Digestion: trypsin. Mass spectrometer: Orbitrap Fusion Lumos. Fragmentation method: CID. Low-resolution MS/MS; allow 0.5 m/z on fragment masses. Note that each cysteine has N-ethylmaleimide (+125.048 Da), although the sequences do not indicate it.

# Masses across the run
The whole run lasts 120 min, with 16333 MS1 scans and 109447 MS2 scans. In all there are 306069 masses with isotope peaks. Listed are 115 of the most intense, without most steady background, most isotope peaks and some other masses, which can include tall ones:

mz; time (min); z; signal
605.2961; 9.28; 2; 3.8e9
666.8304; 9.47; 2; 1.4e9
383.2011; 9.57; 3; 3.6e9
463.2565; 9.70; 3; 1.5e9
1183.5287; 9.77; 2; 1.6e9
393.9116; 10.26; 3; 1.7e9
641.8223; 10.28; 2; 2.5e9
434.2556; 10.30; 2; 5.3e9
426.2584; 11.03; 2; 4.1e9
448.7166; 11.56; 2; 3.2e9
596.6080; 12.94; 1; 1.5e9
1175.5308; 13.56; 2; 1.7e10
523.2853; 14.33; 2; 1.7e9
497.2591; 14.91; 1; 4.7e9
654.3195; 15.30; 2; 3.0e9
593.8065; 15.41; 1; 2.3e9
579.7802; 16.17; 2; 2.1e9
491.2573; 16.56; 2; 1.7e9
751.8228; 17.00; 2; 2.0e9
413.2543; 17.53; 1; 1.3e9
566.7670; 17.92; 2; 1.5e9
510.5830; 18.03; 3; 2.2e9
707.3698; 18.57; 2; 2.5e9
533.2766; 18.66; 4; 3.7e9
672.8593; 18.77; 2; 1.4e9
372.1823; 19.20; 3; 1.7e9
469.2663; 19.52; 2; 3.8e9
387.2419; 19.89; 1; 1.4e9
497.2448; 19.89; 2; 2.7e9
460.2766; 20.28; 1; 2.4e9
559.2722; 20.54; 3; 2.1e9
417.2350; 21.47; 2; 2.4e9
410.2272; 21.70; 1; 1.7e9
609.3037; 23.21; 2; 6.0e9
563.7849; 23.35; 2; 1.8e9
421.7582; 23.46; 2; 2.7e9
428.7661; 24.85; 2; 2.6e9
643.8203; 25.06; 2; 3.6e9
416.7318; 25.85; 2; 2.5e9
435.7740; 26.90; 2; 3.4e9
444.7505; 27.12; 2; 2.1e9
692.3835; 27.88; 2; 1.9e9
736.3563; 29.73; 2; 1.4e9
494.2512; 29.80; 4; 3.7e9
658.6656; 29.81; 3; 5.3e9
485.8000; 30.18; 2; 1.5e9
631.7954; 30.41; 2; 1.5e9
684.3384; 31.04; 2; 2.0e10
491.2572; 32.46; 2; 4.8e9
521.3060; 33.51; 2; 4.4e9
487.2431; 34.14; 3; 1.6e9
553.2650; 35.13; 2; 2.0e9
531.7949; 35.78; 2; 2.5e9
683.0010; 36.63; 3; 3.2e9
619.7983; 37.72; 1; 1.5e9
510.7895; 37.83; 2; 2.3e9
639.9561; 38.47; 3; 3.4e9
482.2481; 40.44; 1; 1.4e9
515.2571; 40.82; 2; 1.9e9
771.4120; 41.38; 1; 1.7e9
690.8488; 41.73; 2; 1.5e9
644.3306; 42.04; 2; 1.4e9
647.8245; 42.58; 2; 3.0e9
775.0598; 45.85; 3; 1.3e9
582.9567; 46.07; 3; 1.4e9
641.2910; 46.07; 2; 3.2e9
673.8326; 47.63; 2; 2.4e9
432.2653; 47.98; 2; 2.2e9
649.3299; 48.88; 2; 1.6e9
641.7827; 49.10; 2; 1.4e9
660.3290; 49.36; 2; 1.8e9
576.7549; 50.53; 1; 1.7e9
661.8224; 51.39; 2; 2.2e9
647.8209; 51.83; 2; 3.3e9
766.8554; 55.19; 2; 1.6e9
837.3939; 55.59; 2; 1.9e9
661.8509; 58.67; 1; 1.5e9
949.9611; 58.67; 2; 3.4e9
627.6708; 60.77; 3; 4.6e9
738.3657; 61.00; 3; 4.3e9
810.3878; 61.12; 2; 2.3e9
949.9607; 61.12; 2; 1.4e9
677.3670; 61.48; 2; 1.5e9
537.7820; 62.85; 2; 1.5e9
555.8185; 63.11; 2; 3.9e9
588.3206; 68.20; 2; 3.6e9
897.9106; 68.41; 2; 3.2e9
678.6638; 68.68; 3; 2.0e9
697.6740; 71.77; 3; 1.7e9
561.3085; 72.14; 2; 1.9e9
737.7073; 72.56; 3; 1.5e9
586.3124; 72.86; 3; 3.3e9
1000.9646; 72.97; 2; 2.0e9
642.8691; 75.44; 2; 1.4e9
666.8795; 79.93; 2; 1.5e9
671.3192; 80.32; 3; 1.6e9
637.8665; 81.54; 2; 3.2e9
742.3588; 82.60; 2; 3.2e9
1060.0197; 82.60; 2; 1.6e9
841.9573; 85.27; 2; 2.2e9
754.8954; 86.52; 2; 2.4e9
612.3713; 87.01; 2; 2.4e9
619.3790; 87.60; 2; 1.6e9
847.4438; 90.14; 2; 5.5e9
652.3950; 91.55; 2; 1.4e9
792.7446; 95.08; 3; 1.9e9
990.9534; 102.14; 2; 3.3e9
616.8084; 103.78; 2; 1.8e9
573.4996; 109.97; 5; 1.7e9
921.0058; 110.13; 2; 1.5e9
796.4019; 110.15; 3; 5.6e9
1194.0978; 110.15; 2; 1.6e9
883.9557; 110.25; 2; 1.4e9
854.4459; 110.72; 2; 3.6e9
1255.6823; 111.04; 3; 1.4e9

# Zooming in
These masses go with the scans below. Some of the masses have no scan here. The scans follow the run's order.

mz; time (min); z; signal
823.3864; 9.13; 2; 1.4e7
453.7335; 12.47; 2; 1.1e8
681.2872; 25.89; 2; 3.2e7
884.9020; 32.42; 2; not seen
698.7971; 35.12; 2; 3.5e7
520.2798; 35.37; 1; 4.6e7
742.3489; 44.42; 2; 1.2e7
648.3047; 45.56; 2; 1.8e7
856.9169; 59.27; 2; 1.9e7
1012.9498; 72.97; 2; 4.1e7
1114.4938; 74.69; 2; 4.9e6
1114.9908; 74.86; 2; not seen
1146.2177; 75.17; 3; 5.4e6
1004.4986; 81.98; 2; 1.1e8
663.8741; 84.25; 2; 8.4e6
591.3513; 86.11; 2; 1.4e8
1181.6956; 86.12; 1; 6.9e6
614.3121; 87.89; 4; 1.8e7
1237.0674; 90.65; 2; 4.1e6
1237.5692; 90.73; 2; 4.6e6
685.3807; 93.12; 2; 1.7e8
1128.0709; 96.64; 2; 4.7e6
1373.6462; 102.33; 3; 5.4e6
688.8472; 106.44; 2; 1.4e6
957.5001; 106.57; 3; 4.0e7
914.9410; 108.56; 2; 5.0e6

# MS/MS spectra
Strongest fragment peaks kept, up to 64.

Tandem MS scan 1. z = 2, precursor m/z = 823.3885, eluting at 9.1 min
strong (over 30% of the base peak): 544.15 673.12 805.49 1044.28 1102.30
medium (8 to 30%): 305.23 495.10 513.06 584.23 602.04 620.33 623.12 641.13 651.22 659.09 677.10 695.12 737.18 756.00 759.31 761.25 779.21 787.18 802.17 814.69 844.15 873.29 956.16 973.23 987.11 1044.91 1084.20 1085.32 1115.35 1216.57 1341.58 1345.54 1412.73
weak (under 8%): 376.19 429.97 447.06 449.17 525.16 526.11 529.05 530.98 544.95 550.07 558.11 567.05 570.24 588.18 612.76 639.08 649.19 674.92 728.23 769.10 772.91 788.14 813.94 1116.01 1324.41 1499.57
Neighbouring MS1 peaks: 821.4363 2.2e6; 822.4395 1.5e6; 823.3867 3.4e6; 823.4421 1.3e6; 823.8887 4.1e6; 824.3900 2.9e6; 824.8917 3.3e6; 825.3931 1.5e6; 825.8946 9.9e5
Assignments: y4 = 376.19, y5 = 447.06, y6 = 544.15, y7 = 673.12, y8 = 802.17, y9 = 873.29, y11 = 1044.28, y12 = 1115.35, y12 2+ = 558.11, y13 = 1216.57, y14 = 1345.54, y15 2+ = 737.18, y16 2+ = 772.91, b5 = 530.98, b6 = 602.04, b7 = 659.09, b9 = 844.15, b10 = 973.23, b11 = 1102.30, b16 = 1499.57, y15-H2O 2+ = 728.23, b5-H2O = 513.06, b6-H2O = 584.23, b7-H2O = 641.13, b10-NH3 = 956.16, b11-H2O = 1084.20, b11-NH3 = 1085.32, b14-NH3 = 1324.41
Assignment: TAQETAGNAEEPAAASK
ID confidence: 0.99

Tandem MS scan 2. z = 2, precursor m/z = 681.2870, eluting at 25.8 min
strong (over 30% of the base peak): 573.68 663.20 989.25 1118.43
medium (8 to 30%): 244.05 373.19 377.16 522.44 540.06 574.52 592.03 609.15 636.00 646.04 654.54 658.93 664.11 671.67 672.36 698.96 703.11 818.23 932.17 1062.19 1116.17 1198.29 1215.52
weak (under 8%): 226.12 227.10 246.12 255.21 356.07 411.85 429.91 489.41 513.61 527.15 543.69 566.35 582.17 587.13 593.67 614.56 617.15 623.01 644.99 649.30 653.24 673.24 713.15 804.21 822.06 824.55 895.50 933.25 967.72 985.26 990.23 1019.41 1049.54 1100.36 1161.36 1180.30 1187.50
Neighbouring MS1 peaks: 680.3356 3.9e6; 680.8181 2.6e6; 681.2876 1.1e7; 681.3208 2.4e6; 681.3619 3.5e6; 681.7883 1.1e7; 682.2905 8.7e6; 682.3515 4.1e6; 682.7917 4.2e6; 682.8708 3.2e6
Assignments: y2 = 246.12, y3 = 377.16, y4 = 540.06, y5 = 703.11, y6 = 818.23, y7 = 932.17, y8 = 989.25, y9 = 1118.43, b2 = 244.05, b3 = 373.19, b4 = 429.91, b6 = 658.93, b7 = 822.06, b8 = 985.26, b9 = 1116.17, b10 = 1215.52, y9-H2O = 1100.36, b2-H2O = 226.12, b2-NH3 = 227.10, b3-NH3 = 356.07, b4-H2O = 411.85, b5-NH3 = 527.15, b7-H2O = 804.21, b10-NH3 = 1198.29, parent-H2O 2+ = 672.36, y7 13C = 933.25, y8 13C = 990.23
Assignment: DQEGNDYYMVK
ID confidence: 0.99

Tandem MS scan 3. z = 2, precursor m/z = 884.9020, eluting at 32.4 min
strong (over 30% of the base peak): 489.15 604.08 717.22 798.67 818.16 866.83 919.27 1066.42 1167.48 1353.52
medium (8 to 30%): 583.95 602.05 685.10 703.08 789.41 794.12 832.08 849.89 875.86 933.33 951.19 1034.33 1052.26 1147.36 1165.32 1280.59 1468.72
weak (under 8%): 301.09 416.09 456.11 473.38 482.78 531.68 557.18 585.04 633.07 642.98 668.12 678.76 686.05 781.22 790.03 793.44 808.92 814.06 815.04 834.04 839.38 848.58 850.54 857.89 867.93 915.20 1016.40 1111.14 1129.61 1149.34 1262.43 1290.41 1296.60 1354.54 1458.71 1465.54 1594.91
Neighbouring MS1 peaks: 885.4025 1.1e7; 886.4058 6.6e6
Assignments: y4 = 489.15, y5 = 604.08, y6 = 717.22, y7 = 818.16, y8 = 919.27, y9 = 1066.42, y10 = 1167.48, y11 = 1296.60, y12 = 1353.52, y13 = 1468.72, y14 2+ = 798.67, b3 = 301.09, b4 = 416.09, b6 = 602.05, b7 = 703.08, b9 = 951.19, b10 = 1052.26, b11 = 1165.32, b12 = 1280.59, b14 = 1465.54, y10-H2O = 1149.34, b5-NH3 = 456.11, b7-H2O = 685.10, b8-H2O = 832.08, b9-H2O = 933.33, b10-H2O = 1034.33, b11-H2O = 1147.36, b12-H2O = 1262.43, b6-H2O or y10 2+ = 583.95, parent-H2O 2+ = 875.86, y12 13C = 1354.54
Assignment: TAQDGETFTTLDGQER
ID confidence: 0.99

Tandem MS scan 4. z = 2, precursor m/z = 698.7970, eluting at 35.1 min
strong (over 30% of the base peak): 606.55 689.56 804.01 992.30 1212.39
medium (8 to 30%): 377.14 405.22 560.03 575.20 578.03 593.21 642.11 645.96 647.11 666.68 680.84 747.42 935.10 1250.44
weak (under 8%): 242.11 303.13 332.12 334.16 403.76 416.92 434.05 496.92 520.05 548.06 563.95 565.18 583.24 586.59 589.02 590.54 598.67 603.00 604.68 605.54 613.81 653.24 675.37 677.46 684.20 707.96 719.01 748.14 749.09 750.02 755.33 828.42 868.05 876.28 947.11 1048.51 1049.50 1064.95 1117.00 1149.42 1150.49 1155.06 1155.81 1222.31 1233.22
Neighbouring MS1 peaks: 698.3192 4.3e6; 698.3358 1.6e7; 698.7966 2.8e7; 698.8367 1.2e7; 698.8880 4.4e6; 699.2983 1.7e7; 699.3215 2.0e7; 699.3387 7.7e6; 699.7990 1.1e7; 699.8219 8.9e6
Assignments: y3 = 332.12, y4 = 560.03, y6 = 804.01, y7 = 935.10, y8 = 992.30, y9 2+ = 578.03, y10 = 1212.39, y10 2+ = 606.55, y11 2+ = 642.11, b3 = 242.11, b4 = 405.22, b6 = 593.21, b11 = 1250.44, b6-H2O = 575.20, a4 = 377.14, a5 = 434.05, parent-H2O 2+ = 689.56
Assignment: LAGYGMDECNAK
ID confidence: 0.99

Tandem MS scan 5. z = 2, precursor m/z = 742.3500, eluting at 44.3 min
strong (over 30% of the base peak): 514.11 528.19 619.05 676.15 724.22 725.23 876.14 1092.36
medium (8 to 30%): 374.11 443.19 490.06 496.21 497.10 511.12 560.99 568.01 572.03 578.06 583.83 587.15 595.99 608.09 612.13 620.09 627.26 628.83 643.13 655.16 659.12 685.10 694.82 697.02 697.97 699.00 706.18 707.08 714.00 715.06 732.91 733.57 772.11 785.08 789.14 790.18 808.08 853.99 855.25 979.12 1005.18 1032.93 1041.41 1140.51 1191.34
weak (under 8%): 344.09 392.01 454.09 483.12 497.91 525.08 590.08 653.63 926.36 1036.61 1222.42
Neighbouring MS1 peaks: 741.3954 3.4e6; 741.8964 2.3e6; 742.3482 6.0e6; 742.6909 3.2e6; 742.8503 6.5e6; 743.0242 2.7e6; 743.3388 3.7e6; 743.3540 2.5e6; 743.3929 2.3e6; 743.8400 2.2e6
Assignments: y4 = 490.06, y5 = 619.05, y6 = 676.15, y7 = 789.14, y8 = 876.14, y9 = 1005.18, y10 = 1092.36, y11 = 1191.34, b3 = 392.01, b5 = 608.09, b7 = 808.08, b11 = 1222.42, y6-NH3 = 659.12, b5-H2O = 590.08
Assignment: EYVSESLGEDISR
ID confidence: 0.99

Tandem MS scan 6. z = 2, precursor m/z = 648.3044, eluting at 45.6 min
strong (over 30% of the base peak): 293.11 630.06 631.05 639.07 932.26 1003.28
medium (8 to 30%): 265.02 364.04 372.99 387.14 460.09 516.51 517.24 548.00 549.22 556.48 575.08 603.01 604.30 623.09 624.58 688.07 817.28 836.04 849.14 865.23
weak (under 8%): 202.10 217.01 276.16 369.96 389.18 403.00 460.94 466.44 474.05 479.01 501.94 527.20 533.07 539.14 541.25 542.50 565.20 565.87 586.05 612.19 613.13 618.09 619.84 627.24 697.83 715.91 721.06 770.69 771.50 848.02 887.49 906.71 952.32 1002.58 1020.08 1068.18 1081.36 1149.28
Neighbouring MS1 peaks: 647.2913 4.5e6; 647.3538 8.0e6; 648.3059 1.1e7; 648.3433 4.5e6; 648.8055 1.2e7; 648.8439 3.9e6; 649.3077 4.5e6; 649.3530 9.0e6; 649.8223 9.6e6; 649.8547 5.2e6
Assignments: y3 = 389.18, y4 = 460.09, y5 = 575.08, y6 = 688.07, y7 = 817.28, y8 = 932.26, y9 = 1003.28, b2 = 293.11, b3 = 364.04, b4 = 479.01, b6 = 721.06, b7 = 836.04, b10 = 1149.28, a2 = 265.02, parent-H2O 2+ = 639.07
Assignment: YEADELDALEK
ID confidence: 0.99

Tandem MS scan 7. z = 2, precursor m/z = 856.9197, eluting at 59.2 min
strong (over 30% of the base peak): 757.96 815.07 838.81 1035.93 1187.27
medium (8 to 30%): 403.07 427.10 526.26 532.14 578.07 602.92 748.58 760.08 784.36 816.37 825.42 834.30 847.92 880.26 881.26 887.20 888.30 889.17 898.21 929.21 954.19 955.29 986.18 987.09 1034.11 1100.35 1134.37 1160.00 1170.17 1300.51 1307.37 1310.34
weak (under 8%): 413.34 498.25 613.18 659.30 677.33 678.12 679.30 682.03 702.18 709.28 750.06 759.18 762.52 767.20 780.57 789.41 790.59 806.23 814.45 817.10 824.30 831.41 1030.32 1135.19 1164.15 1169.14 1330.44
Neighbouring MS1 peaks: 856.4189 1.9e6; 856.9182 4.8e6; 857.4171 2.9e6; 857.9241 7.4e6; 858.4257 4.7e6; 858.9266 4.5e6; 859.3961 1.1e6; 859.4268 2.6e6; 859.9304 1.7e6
Assignments: y2 = 403.07, y3 = 532.14, y4 = 602.92, y6 = 815.07, y7 = 929.21, y8 = 986.18, y9 = 1100.35, y10 = 1187.27, y11 = 1300.51, y13 2+ = 757.96, b4 = 413.34, b5 = 526.26, b6 = 613.18, b8 = 784.36, b9 = 898.21, b13 = 1310.34, b7-H2O = 709.28, b8-NH3 = 767.20, b9-H2O = 880.26, b9-NH3 = 881.26, a5 = 498.25, parent-H2O 2+ = 847.92, y8 13C = 987.09
Assignment: VVTLLSNGNPDAECR
ID confidence: 0.99

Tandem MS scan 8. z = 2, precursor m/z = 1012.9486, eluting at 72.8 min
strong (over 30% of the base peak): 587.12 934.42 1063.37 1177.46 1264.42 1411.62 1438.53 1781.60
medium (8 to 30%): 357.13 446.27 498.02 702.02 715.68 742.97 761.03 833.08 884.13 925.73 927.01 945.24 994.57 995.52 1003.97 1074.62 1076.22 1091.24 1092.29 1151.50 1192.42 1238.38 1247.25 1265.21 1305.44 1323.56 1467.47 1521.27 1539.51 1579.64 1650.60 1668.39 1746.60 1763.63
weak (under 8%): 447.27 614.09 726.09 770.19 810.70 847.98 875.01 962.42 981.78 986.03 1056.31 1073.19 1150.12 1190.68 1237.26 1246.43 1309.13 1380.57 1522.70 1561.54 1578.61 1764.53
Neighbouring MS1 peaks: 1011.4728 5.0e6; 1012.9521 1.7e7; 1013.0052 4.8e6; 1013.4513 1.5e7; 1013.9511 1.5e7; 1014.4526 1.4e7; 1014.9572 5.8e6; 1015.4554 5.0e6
Assignments: y3 = 357.13, y5 = 587.12, y6 = 702.02, y7 = 833.08, y8 = 934.42, y9 = 1063.37, y10 = 1177.46, y11 = 1264.42, y12 = 1411.62, y13 2+ = 770.19, y14 2+ = 884.13, b5 = 614.09, b6 = 761.03, b8 = 962.42, b9 = 1091.24, b10 = 1192.42, b11 = 1323.56, b12 = 1438.53, b14 = 1668.39, b15 = 1781.60, y11-H2O = 1246.43, b8-NH3 = 945.24, b9-H2O = 1073.19, b11-H2O = 1305.44, b14-H2O = 1650.60, b15-H2O = 1763.63, b13 or y13 = 1539.51, parent-H2O 2+ = 1003.97, b9 13C = 1092.29
Assignment: VGTCQFSNETMDTELPK
ID confidence: 0.99

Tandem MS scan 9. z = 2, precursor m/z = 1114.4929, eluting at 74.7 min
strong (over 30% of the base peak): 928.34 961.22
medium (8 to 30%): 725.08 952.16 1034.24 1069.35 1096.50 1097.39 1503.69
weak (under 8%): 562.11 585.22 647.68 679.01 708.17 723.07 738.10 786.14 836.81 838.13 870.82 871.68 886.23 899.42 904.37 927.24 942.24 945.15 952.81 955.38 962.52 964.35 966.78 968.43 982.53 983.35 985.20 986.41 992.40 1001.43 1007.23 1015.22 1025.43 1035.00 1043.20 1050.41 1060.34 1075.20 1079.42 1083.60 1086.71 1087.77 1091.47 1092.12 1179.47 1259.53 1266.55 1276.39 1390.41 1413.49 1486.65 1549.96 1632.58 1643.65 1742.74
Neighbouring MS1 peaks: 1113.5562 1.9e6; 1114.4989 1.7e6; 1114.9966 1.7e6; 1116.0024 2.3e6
Assignments: y5 = 562.11, y6 = 725.08, y8 = 952.16, y10 = 1179.47, y11 = 1266.55, y12 = 1413.49, y14 = 1643.65, y15 = 1742.74, b6 = 585.22, b12 = 1276.39, b13 = 1390.41, b14 = 1503.69, y6-NH3 = 708.17, b9-NH3 = 945.15, b12-NH3 = 1259.53, b14-NH3 = 1486.65
Assignment: DANANVDDFSNINIYNGDEK
ID confidence: 0.99

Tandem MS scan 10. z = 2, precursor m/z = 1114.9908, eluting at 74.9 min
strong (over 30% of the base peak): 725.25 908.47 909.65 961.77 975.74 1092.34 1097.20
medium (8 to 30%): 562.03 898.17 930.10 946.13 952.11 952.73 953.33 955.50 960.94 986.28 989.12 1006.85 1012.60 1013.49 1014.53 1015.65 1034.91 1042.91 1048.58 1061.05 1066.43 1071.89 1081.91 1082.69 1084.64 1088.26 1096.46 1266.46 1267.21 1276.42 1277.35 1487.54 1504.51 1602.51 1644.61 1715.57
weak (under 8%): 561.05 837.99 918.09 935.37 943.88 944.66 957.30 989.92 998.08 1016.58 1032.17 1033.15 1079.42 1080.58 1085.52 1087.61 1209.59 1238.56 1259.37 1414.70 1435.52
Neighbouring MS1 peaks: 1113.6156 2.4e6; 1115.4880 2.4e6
Relative to scan 9, the neutral mass is about 1.00 Da heavier. Recurring here: scan 9's b12, y5 and y6.
Assignments: y5 = 562.03, y6 = 725.25, y8 = 953.33, y9 = 1066.43, y12 = 1414.70, y14 = 1644.61, b12 = 1276.42, b14 = 1504.51, y8-H2O = 935.37, b10-NH3 = 1032.17, b12-NH3 = 1259.37, b14-NH3 = 1487.54
Assignment: DANANVDDFSNIN[Deamidated]IYNGDEK
ID confidence: 0.65
Also possible: none of these (0.35)

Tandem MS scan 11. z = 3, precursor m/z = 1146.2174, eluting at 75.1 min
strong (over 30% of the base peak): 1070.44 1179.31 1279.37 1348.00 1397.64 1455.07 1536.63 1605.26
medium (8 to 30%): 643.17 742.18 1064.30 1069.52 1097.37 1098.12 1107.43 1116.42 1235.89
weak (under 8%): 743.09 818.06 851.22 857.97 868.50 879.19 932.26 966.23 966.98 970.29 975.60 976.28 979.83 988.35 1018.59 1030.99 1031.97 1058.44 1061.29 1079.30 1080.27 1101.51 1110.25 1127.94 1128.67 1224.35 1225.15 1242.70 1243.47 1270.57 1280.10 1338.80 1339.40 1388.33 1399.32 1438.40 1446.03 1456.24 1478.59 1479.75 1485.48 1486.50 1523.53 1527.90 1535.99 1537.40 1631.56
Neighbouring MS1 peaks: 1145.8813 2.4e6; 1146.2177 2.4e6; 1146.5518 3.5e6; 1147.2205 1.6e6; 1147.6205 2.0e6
Assignments: y9 = 988.35, y13 = 1478.59, y15 2+ = 868.50, y17 2+ = 976.28, y18 2+ = 1069.52, y20 2+ = 1179.31, y21 2+ = 1235.89, y22 2+ = 1279.37, y23 2+ = 1348.00, y24 2+ = 1397.64, y25 2+ = 1455.07, y26 2+ = 1536.63, y27 2+ = 1605.26, b5 = 643.17, b6 = 742.18, b7 = 879.19, b8 = 966.23, b12 = 1485.48, b16 2+ = 979.83, b20 2+ = 1225.15, y28-H2O 3+ or y28-NH3 3+ = 1107.43, b6 13C = 743.09, y13 13C = 1479.75
Assignment: VQHYDVHSLYGWSQ[Deamidated]TRPTYEAVQEVTGER
ID confidence: 0.65
Also possible: VQHYDVHSLYGWSQTRPTYEAVQEVTGER picked at isotope +1 (0.25)
Deamidation and a 13C precursor both add about 1 Da.

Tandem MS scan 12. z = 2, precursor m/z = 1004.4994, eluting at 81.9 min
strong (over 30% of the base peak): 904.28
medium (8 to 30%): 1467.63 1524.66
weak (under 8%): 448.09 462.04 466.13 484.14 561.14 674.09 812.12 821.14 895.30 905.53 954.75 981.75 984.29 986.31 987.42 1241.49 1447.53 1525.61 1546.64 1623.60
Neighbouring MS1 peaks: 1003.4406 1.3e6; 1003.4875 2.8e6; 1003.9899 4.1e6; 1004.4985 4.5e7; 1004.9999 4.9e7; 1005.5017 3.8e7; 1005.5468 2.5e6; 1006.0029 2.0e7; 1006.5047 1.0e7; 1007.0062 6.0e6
Assignments: y4 = 462.04, y5 = 561.14, y8 = 984.29, y10 = 1241.49, y12 = 1467.63, y13 = 1524.66, y14 2+ = 812.12, y16 2+ = 904.28, y17 2+ = 954.75, b5 = 484.14, b9 = 895.30, b13 = 1447.53, b14 = 1546.64, b5-H2O = 466.13, y13 13C = 1525.61
Assignment: VTPSVGPEQEYFLVDAEK
ID confidence: 0.99

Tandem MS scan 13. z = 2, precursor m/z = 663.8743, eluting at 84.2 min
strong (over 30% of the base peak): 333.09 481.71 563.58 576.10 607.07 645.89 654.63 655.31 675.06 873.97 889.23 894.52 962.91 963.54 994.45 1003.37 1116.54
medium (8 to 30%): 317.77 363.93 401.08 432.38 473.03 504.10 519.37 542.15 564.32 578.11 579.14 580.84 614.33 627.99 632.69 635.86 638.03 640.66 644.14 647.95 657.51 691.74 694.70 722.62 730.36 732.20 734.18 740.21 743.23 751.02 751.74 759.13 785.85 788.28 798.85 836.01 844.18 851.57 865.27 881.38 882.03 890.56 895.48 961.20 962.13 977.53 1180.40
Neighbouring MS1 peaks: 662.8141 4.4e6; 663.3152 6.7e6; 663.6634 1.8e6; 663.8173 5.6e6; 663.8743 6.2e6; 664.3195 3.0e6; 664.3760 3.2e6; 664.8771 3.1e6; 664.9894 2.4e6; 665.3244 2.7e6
Assignments: y2 = 333.09, y5 = 576.10, y6 = 675.06, y7 = 788.28, y8 = 889.23, y9 = 1003.37, y10 = 1116.54, y11 2+ = 607.07, b10 = 994.45, b11 = 1180.40, parent-H2O 2+ = 654.63
Assignment: LPINTLVGADWK
ID confidence: 0.99

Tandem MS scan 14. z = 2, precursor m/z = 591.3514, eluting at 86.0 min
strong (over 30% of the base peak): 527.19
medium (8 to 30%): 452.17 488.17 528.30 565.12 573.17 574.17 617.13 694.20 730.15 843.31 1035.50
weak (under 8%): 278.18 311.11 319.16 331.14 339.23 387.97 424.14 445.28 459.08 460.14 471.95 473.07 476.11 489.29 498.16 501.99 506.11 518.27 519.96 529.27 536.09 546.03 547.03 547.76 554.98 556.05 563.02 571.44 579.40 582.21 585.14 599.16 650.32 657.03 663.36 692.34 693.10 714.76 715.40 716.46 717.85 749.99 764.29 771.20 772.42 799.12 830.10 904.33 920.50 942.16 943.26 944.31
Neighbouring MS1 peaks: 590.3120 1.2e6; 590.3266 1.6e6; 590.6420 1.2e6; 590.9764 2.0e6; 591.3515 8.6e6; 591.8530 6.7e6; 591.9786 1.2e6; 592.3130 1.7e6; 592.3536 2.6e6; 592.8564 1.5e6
Assignments: y4 = 488.17, y5 = 617.13, y6 = 730.15, y7 = 843.31, y9 2+ = 527.19, b4 = 339.23, b5 = 452.17, b6 = 565.12, b7 = 694.20, b9 = 904.33, b10 = 1035.50, a5 = 424.14, parent-H2O 2+ = 582.21, y4 13C = 489.29
Assignment: GAPILLEPIMK
ID confidence: 0.99

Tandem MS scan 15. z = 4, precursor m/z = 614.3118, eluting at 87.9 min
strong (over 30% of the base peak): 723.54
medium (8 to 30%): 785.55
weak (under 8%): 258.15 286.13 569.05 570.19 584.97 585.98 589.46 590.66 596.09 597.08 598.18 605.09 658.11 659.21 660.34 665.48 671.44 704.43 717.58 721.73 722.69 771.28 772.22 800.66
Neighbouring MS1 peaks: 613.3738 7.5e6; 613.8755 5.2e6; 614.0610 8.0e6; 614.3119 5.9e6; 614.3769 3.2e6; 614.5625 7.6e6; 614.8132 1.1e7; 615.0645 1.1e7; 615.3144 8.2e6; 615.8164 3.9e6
Assignments: y14 2+ = 800.66, y17 3+ = 671.44, y18 3+ = 704.43, y20 3+ = 785.55, b2 = 286.13, a2 = 258.15, y19 3+ or b12-H2O 2+ = 723.54
Assignment: VWGVQFHPEVFHSEDGTQLLK picked at isotope +1
ID confidence: 0.90

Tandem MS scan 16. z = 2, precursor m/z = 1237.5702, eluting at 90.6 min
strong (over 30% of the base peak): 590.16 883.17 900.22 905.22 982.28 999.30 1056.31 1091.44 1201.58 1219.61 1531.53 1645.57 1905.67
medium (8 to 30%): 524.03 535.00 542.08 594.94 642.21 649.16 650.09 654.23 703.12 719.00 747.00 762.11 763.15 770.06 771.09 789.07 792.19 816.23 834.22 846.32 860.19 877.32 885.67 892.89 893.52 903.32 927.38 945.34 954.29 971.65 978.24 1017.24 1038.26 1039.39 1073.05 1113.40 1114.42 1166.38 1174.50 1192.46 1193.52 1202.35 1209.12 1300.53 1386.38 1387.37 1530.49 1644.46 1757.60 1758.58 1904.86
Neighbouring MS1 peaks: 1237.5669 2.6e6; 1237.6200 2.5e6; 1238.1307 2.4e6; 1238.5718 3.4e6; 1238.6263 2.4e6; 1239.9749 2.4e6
Assignments: y5 = 649.16, y6 = 762.11, y7 = 893.52, y8 = 1056.31, y9 = 1113.40, y12 = 1386.38, y14 = 1530.49, y15 = 1644.46, y16 = 1757.60, y17 = 1904.86, b12 = 1174.50, y8-H2O = 1038.26, y8-NH3 = 1039.39, b10-H2O = 982.28, y6 13C = 763.15, y16 13C = 1758.58
Assignment: NGLQGVFINGSSGEGYMLTEDER picked at isotope +1
ID confidence: 0.95

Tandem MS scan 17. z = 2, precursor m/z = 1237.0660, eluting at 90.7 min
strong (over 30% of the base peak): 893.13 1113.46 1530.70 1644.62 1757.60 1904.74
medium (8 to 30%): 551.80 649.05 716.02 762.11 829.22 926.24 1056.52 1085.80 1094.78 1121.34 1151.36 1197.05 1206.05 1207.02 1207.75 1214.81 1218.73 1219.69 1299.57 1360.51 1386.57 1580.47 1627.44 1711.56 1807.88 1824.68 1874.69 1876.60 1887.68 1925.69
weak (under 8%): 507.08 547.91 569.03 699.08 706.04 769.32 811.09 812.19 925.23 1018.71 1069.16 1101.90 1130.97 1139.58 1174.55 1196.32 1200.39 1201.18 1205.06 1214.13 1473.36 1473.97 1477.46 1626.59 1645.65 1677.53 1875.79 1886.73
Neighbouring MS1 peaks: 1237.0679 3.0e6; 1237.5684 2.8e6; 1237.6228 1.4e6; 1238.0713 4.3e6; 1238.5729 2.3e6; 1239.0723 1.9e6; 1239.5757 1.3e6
Assignments: y4 = 547.91, y5 = 649.05, y6 = 762.11, y7 = 893.13, y8 = 1056.52, y9 = 1113.46, y11 = 1299.57, y12 = 1386.57, y13 = 1473.36, y14 = 1530.70, y15 = 1644.62, y16 = 1757.60, y17 = 1904.74, y20 2+ = 1094.78, y21 2+ = 1151.36, b6 = 569.03, b7 = 716.02, b8 = 829.22, b12 = 1174.55, b14 = 1360.51, b16 = 1580.47, b17 = 1711.56, b18 = 1824.68, b19 = 1925.69, y15-H2O = 1626.59, y15-NH3 = 1627.44, y17-H2O = 1886.73, y20-H2O 2+ = 1085.80, b7-NH3 = 699.08, b9-H2O = 925.23, b9-NH3 = 926.24, y15 13C = 1645.65, y17-H2O 13C = 1887.68
Assignment: NGLQGVFINGSSGEGYMLTEDER
ID confidence: 0.99

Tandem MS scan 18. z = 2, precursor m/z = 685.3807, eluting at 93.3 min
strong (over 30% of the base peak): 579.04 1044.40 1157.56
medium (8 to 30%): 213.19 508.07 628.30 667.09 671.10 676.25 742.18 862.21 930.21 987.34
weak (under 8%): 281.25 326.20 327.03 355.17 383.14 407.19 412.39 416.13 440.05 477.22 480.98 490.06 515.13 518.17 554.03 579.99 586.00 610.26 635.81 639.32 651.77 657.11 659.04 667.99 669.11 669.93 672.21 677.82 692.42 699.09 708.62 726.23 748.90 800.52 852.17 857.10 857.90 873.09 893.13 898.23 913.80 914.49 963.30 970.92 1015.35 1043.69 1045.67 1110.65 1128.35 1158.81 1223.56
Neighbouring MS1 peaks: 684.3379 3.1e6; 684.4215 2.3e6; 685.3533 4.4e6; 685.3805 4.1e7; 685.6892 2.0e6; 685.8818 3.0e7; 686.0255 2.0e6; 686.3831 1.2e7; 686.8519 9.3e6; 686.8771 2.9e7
Assignments: y3 = 407.19, y4 = 508.07, y5 = 671.10, y6 = 742.18, y8 = 930.21, y9 = 987.34, y10 = 1044.40, y11 = 1157.56, y11 2+ = 579.04, y12 2+ = 635.81, b2 = 213.19, b3 = 326.20, b4 = 383.14, b5 = 440.05, b7 = 628.30, b8 = 699.09, b9 = 862.21, b10 = 963.30, b12 = 1223.56, a4 = 355.17, parent-H2O 2+ = 676.25, y5 13C = 672.21
Assignment: VIIGGGMAYTFLK
ID confidence: 0.99

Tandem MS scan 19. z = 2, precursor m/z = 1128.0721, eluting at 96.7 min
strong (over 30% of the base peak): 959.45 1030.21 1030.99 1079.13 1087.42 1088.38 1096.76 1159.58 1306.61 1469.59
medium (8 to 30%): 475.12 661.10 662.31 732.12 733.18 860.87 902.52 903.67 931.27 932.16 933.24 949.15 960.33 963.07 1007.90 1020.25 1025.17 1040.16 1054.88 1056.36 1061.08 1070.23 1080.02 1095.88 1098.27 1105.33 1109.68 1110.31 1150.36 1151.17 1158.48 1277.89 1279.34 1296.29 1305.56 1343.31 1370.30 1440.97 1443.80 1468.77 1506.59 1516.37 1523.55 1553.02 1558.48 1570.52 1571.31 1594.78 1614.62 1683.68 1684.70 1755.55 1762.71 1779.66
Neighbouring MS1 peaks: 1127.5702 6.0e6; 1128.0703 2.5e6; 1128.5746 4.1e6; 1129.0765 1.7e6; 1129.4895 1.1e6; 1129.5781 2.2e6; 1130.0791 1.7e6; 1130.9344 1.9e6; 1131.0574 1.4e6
Assignments: y4 = 475.12, y6 = 661.10, y7 = 732.12, y9 = 902.52, y10 = 959.45, y12 = 1159.58, y13 = 1306.61, y14 = 1469.59, y15 = 1570.52, y16 = 1684.70, y17 = 1755.55, b9 = 949.15, b12 = 1296.29, b15 = 1523.55, b16 = 1594.78, b9-H2O = 931.27, b9-NH3 = 932.16, b10-NH3 = 1079.13, b11-NH3 = 1150.36, b12-NH3 = 1279.34, b15-NH3 = 1506.59, b18-H2O = 1762.71, y7 13C = 733.18, y9 13C = 903.67, y10 13C = 960.33, b10-NH3 13C = 1080.02
Assignment: AGLEEANTYFAQ[Deamidated]GGIASVTNLK
ID confidence: 0.80
Also possible: none of these (0.20)

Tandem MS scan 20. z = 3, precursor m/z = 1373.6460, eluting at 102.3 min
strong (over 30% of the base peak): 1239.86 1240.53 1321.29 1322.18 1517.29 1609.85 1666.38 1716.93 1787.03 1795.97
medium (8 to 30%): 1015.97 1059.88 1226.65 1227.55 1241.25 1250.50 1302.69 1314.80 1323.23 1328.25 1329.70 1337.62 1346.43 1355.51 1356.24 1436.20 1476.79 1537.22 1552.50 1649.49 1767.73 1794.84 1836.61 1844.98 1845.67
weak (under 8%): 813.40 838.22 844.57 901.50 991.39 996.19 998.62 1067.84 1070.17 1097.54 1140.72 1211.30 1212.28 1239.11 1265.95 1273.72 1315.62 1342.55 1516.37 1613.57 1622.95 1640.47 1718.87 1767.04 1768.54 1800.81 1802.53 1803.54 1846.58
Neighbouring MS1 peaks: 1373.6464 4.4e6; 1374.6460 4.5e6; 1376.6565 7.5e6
Assignments: no assignments
Assignment: not identified

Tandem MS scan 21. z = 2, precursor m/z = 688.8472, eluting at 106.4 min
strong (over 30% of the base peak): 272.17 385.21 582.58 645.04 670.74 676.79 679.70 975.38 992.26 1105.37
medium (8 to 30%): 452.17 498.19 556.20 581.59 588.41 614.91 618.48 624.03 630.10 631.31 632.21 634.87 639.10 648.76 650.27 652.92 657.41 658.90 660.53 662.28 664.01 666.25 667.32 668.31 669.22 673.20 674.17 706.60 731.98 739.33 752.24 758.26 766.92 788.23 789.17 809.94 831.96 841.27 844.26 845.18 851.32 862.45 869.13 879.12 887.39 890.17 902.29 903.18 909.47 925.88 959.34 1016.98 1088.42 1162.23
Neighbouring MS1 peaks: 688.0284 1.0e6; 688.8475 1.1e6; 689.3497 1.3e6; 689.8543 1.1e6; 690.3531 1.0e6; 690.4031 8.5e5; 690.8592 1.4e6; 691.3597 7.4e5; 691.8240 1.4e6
Assignments: y2 = 272.17, y3 = 385.21, y4 = 498.19, y5 = 645.04, y6 = 758.26, y7 = 887.39, b6 = 731.98, b7 = 879.12, b8 = 992.26, b9 = 1105.37, b9-NH3 = 1088.42, parent-H2O 2+ = 679.70
Assignment: DNMEELFLIPR
ID confidence: 0.99

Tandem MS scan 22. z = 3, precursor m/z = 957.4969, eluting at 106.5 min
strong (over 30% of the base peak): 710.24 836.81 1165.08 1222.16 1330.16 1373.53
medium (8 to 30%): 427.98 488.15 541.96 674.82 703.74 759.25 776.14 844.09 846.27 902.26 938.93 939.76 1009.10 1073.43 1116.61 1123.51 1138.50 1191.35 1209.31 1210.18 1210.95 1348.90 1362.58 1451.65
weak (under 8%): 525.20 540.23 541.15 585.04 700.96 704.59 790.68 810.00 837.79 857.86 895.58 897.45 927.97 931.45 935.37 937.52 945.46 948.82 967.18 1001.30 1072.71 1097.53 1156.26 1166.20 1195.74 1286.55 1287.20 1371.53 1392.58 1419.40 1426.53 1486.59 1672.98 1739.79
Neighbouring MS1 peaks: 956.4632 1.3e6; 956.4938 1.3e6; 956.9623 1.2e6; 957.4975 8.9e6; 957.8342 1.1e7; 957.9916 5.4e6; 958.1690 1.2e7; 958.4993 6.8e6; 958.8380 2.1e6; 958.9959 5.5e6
Assignments: y8 = 902.26, y9 = 1001.30, y10 = 1138.50, y12 = 1348.90, y12 2+ = 674.82, y13 2+ = 710.24, y18 2+ = 1009.10, y20 2+ = 1073.43, y21 2+ = 1116.61, y22 2+ = 1165.08, y23 2+ = 1222.16, y24 2+ = 1286.55, y25 2+ = 1330.16, b4 = 427.98, b5 = 541.96, b10 = 967.18, b12 = 1209.31, b14 = 1451.65, b18 2+ = 935.37, b26 2+ = 1362.58, b5-NH3 = 525.20, b12-H2O = 1191.35, b17-H2O 2+ = 857.86
Assignment: PNSENPSGAILEIEAPIHVSNVQVLDK
ID confidence: 0.99

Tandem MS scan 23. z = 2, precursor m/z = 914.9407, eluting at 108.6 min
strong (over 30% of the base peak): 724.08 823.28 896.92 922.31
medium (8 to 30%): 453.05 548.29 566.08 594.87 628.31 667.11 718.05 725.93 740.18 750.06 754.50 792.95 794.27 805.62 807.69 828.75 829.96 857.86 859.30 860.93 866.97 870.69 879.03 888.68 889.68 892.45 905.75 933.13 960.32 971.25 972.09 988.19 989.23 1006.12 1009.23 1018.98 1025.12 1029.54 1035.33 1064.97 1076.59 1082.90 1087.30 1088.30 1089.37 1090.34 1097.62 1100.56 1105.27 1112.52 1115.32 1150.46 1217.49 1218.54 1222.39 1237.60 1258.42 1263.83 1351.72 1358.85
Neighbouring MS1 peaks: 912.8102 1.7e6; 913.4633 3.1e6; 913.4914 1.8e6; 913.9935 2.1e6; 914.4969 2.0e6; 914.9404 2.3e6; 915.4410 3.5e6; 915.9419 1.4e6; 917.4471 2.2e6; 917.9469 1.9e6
Assignments: y3 = 453.05, y4 = 566.08, y5 = 667.11, y6 = 724.08, y7 = 823.28, y8 = 922.31, y9 = 1035.33, y10 = 1150.46, y13 2+ = 740.18, b10 = 1105.27, b9-H2O = 988.19, b10-H2O = 1087.30, parent-H2O 2+ = 905.75
Assignment: SMMQNSDIVVGTLFMR
ID confidence: 0.99

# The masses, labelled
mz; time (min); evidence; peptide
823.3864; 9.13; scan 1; TAQETAGNAEEPAAASK
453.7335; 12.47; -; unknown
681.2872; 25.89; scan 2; DQEGNDYYMVK
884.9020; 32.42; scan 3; TAQDGETFTTLDGQER
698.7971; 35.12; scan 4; LAGYGMDECNAK
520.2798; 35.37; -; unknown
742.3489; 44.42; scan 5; EYVSESLGEDISR
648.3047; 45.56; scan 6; YEADELDALEK
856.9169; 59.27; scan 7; VVTLLSNGNPDAECR
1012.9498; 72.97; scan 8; VGTCQFSNETMDTELPK
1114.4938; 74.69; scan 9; DANANVDDFSNINIYNGDEK
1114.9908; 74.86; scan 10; DANANVDDFSNIN[Deamidated]IYNGDEK (uncertain)
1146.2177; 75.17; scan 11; VQHYDVHSLYGWSQ[Deamidated]TRPTYEAVQEVTGER (uncertain)
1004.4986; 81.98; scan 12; VTPSVGPEQEYFLVDAEK
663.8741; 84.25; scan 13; LPINTLVGADWK
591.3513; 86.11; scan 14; GAPILLEPIMK
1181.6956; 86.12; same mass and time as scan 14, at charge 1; GAPILLEPIMK
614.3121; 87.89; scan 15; VWGVQFHPEVFHSEDGTQLLK picked at isotope +1
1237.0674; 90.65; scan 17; NGLQGVFINGSSGEGYMLTEDER
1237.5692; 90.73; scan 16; NGLQGVFINGSSGEGYMLTEDER picked at isotope +1
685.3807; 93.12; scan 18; VIIGGGMAYTFLK
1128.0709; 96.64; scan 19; AGLEEANTYFAQ[Deamidated]GGIASVTNLK (uncertain)
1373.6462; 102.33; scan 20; unknown
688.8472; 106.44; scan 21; DNMEELFLIPR
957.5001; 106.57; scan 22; PNSENPSGAILEIEAPIHVSNVQVLDK
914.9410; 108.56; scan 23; SMMQNSDIVVGTLFMR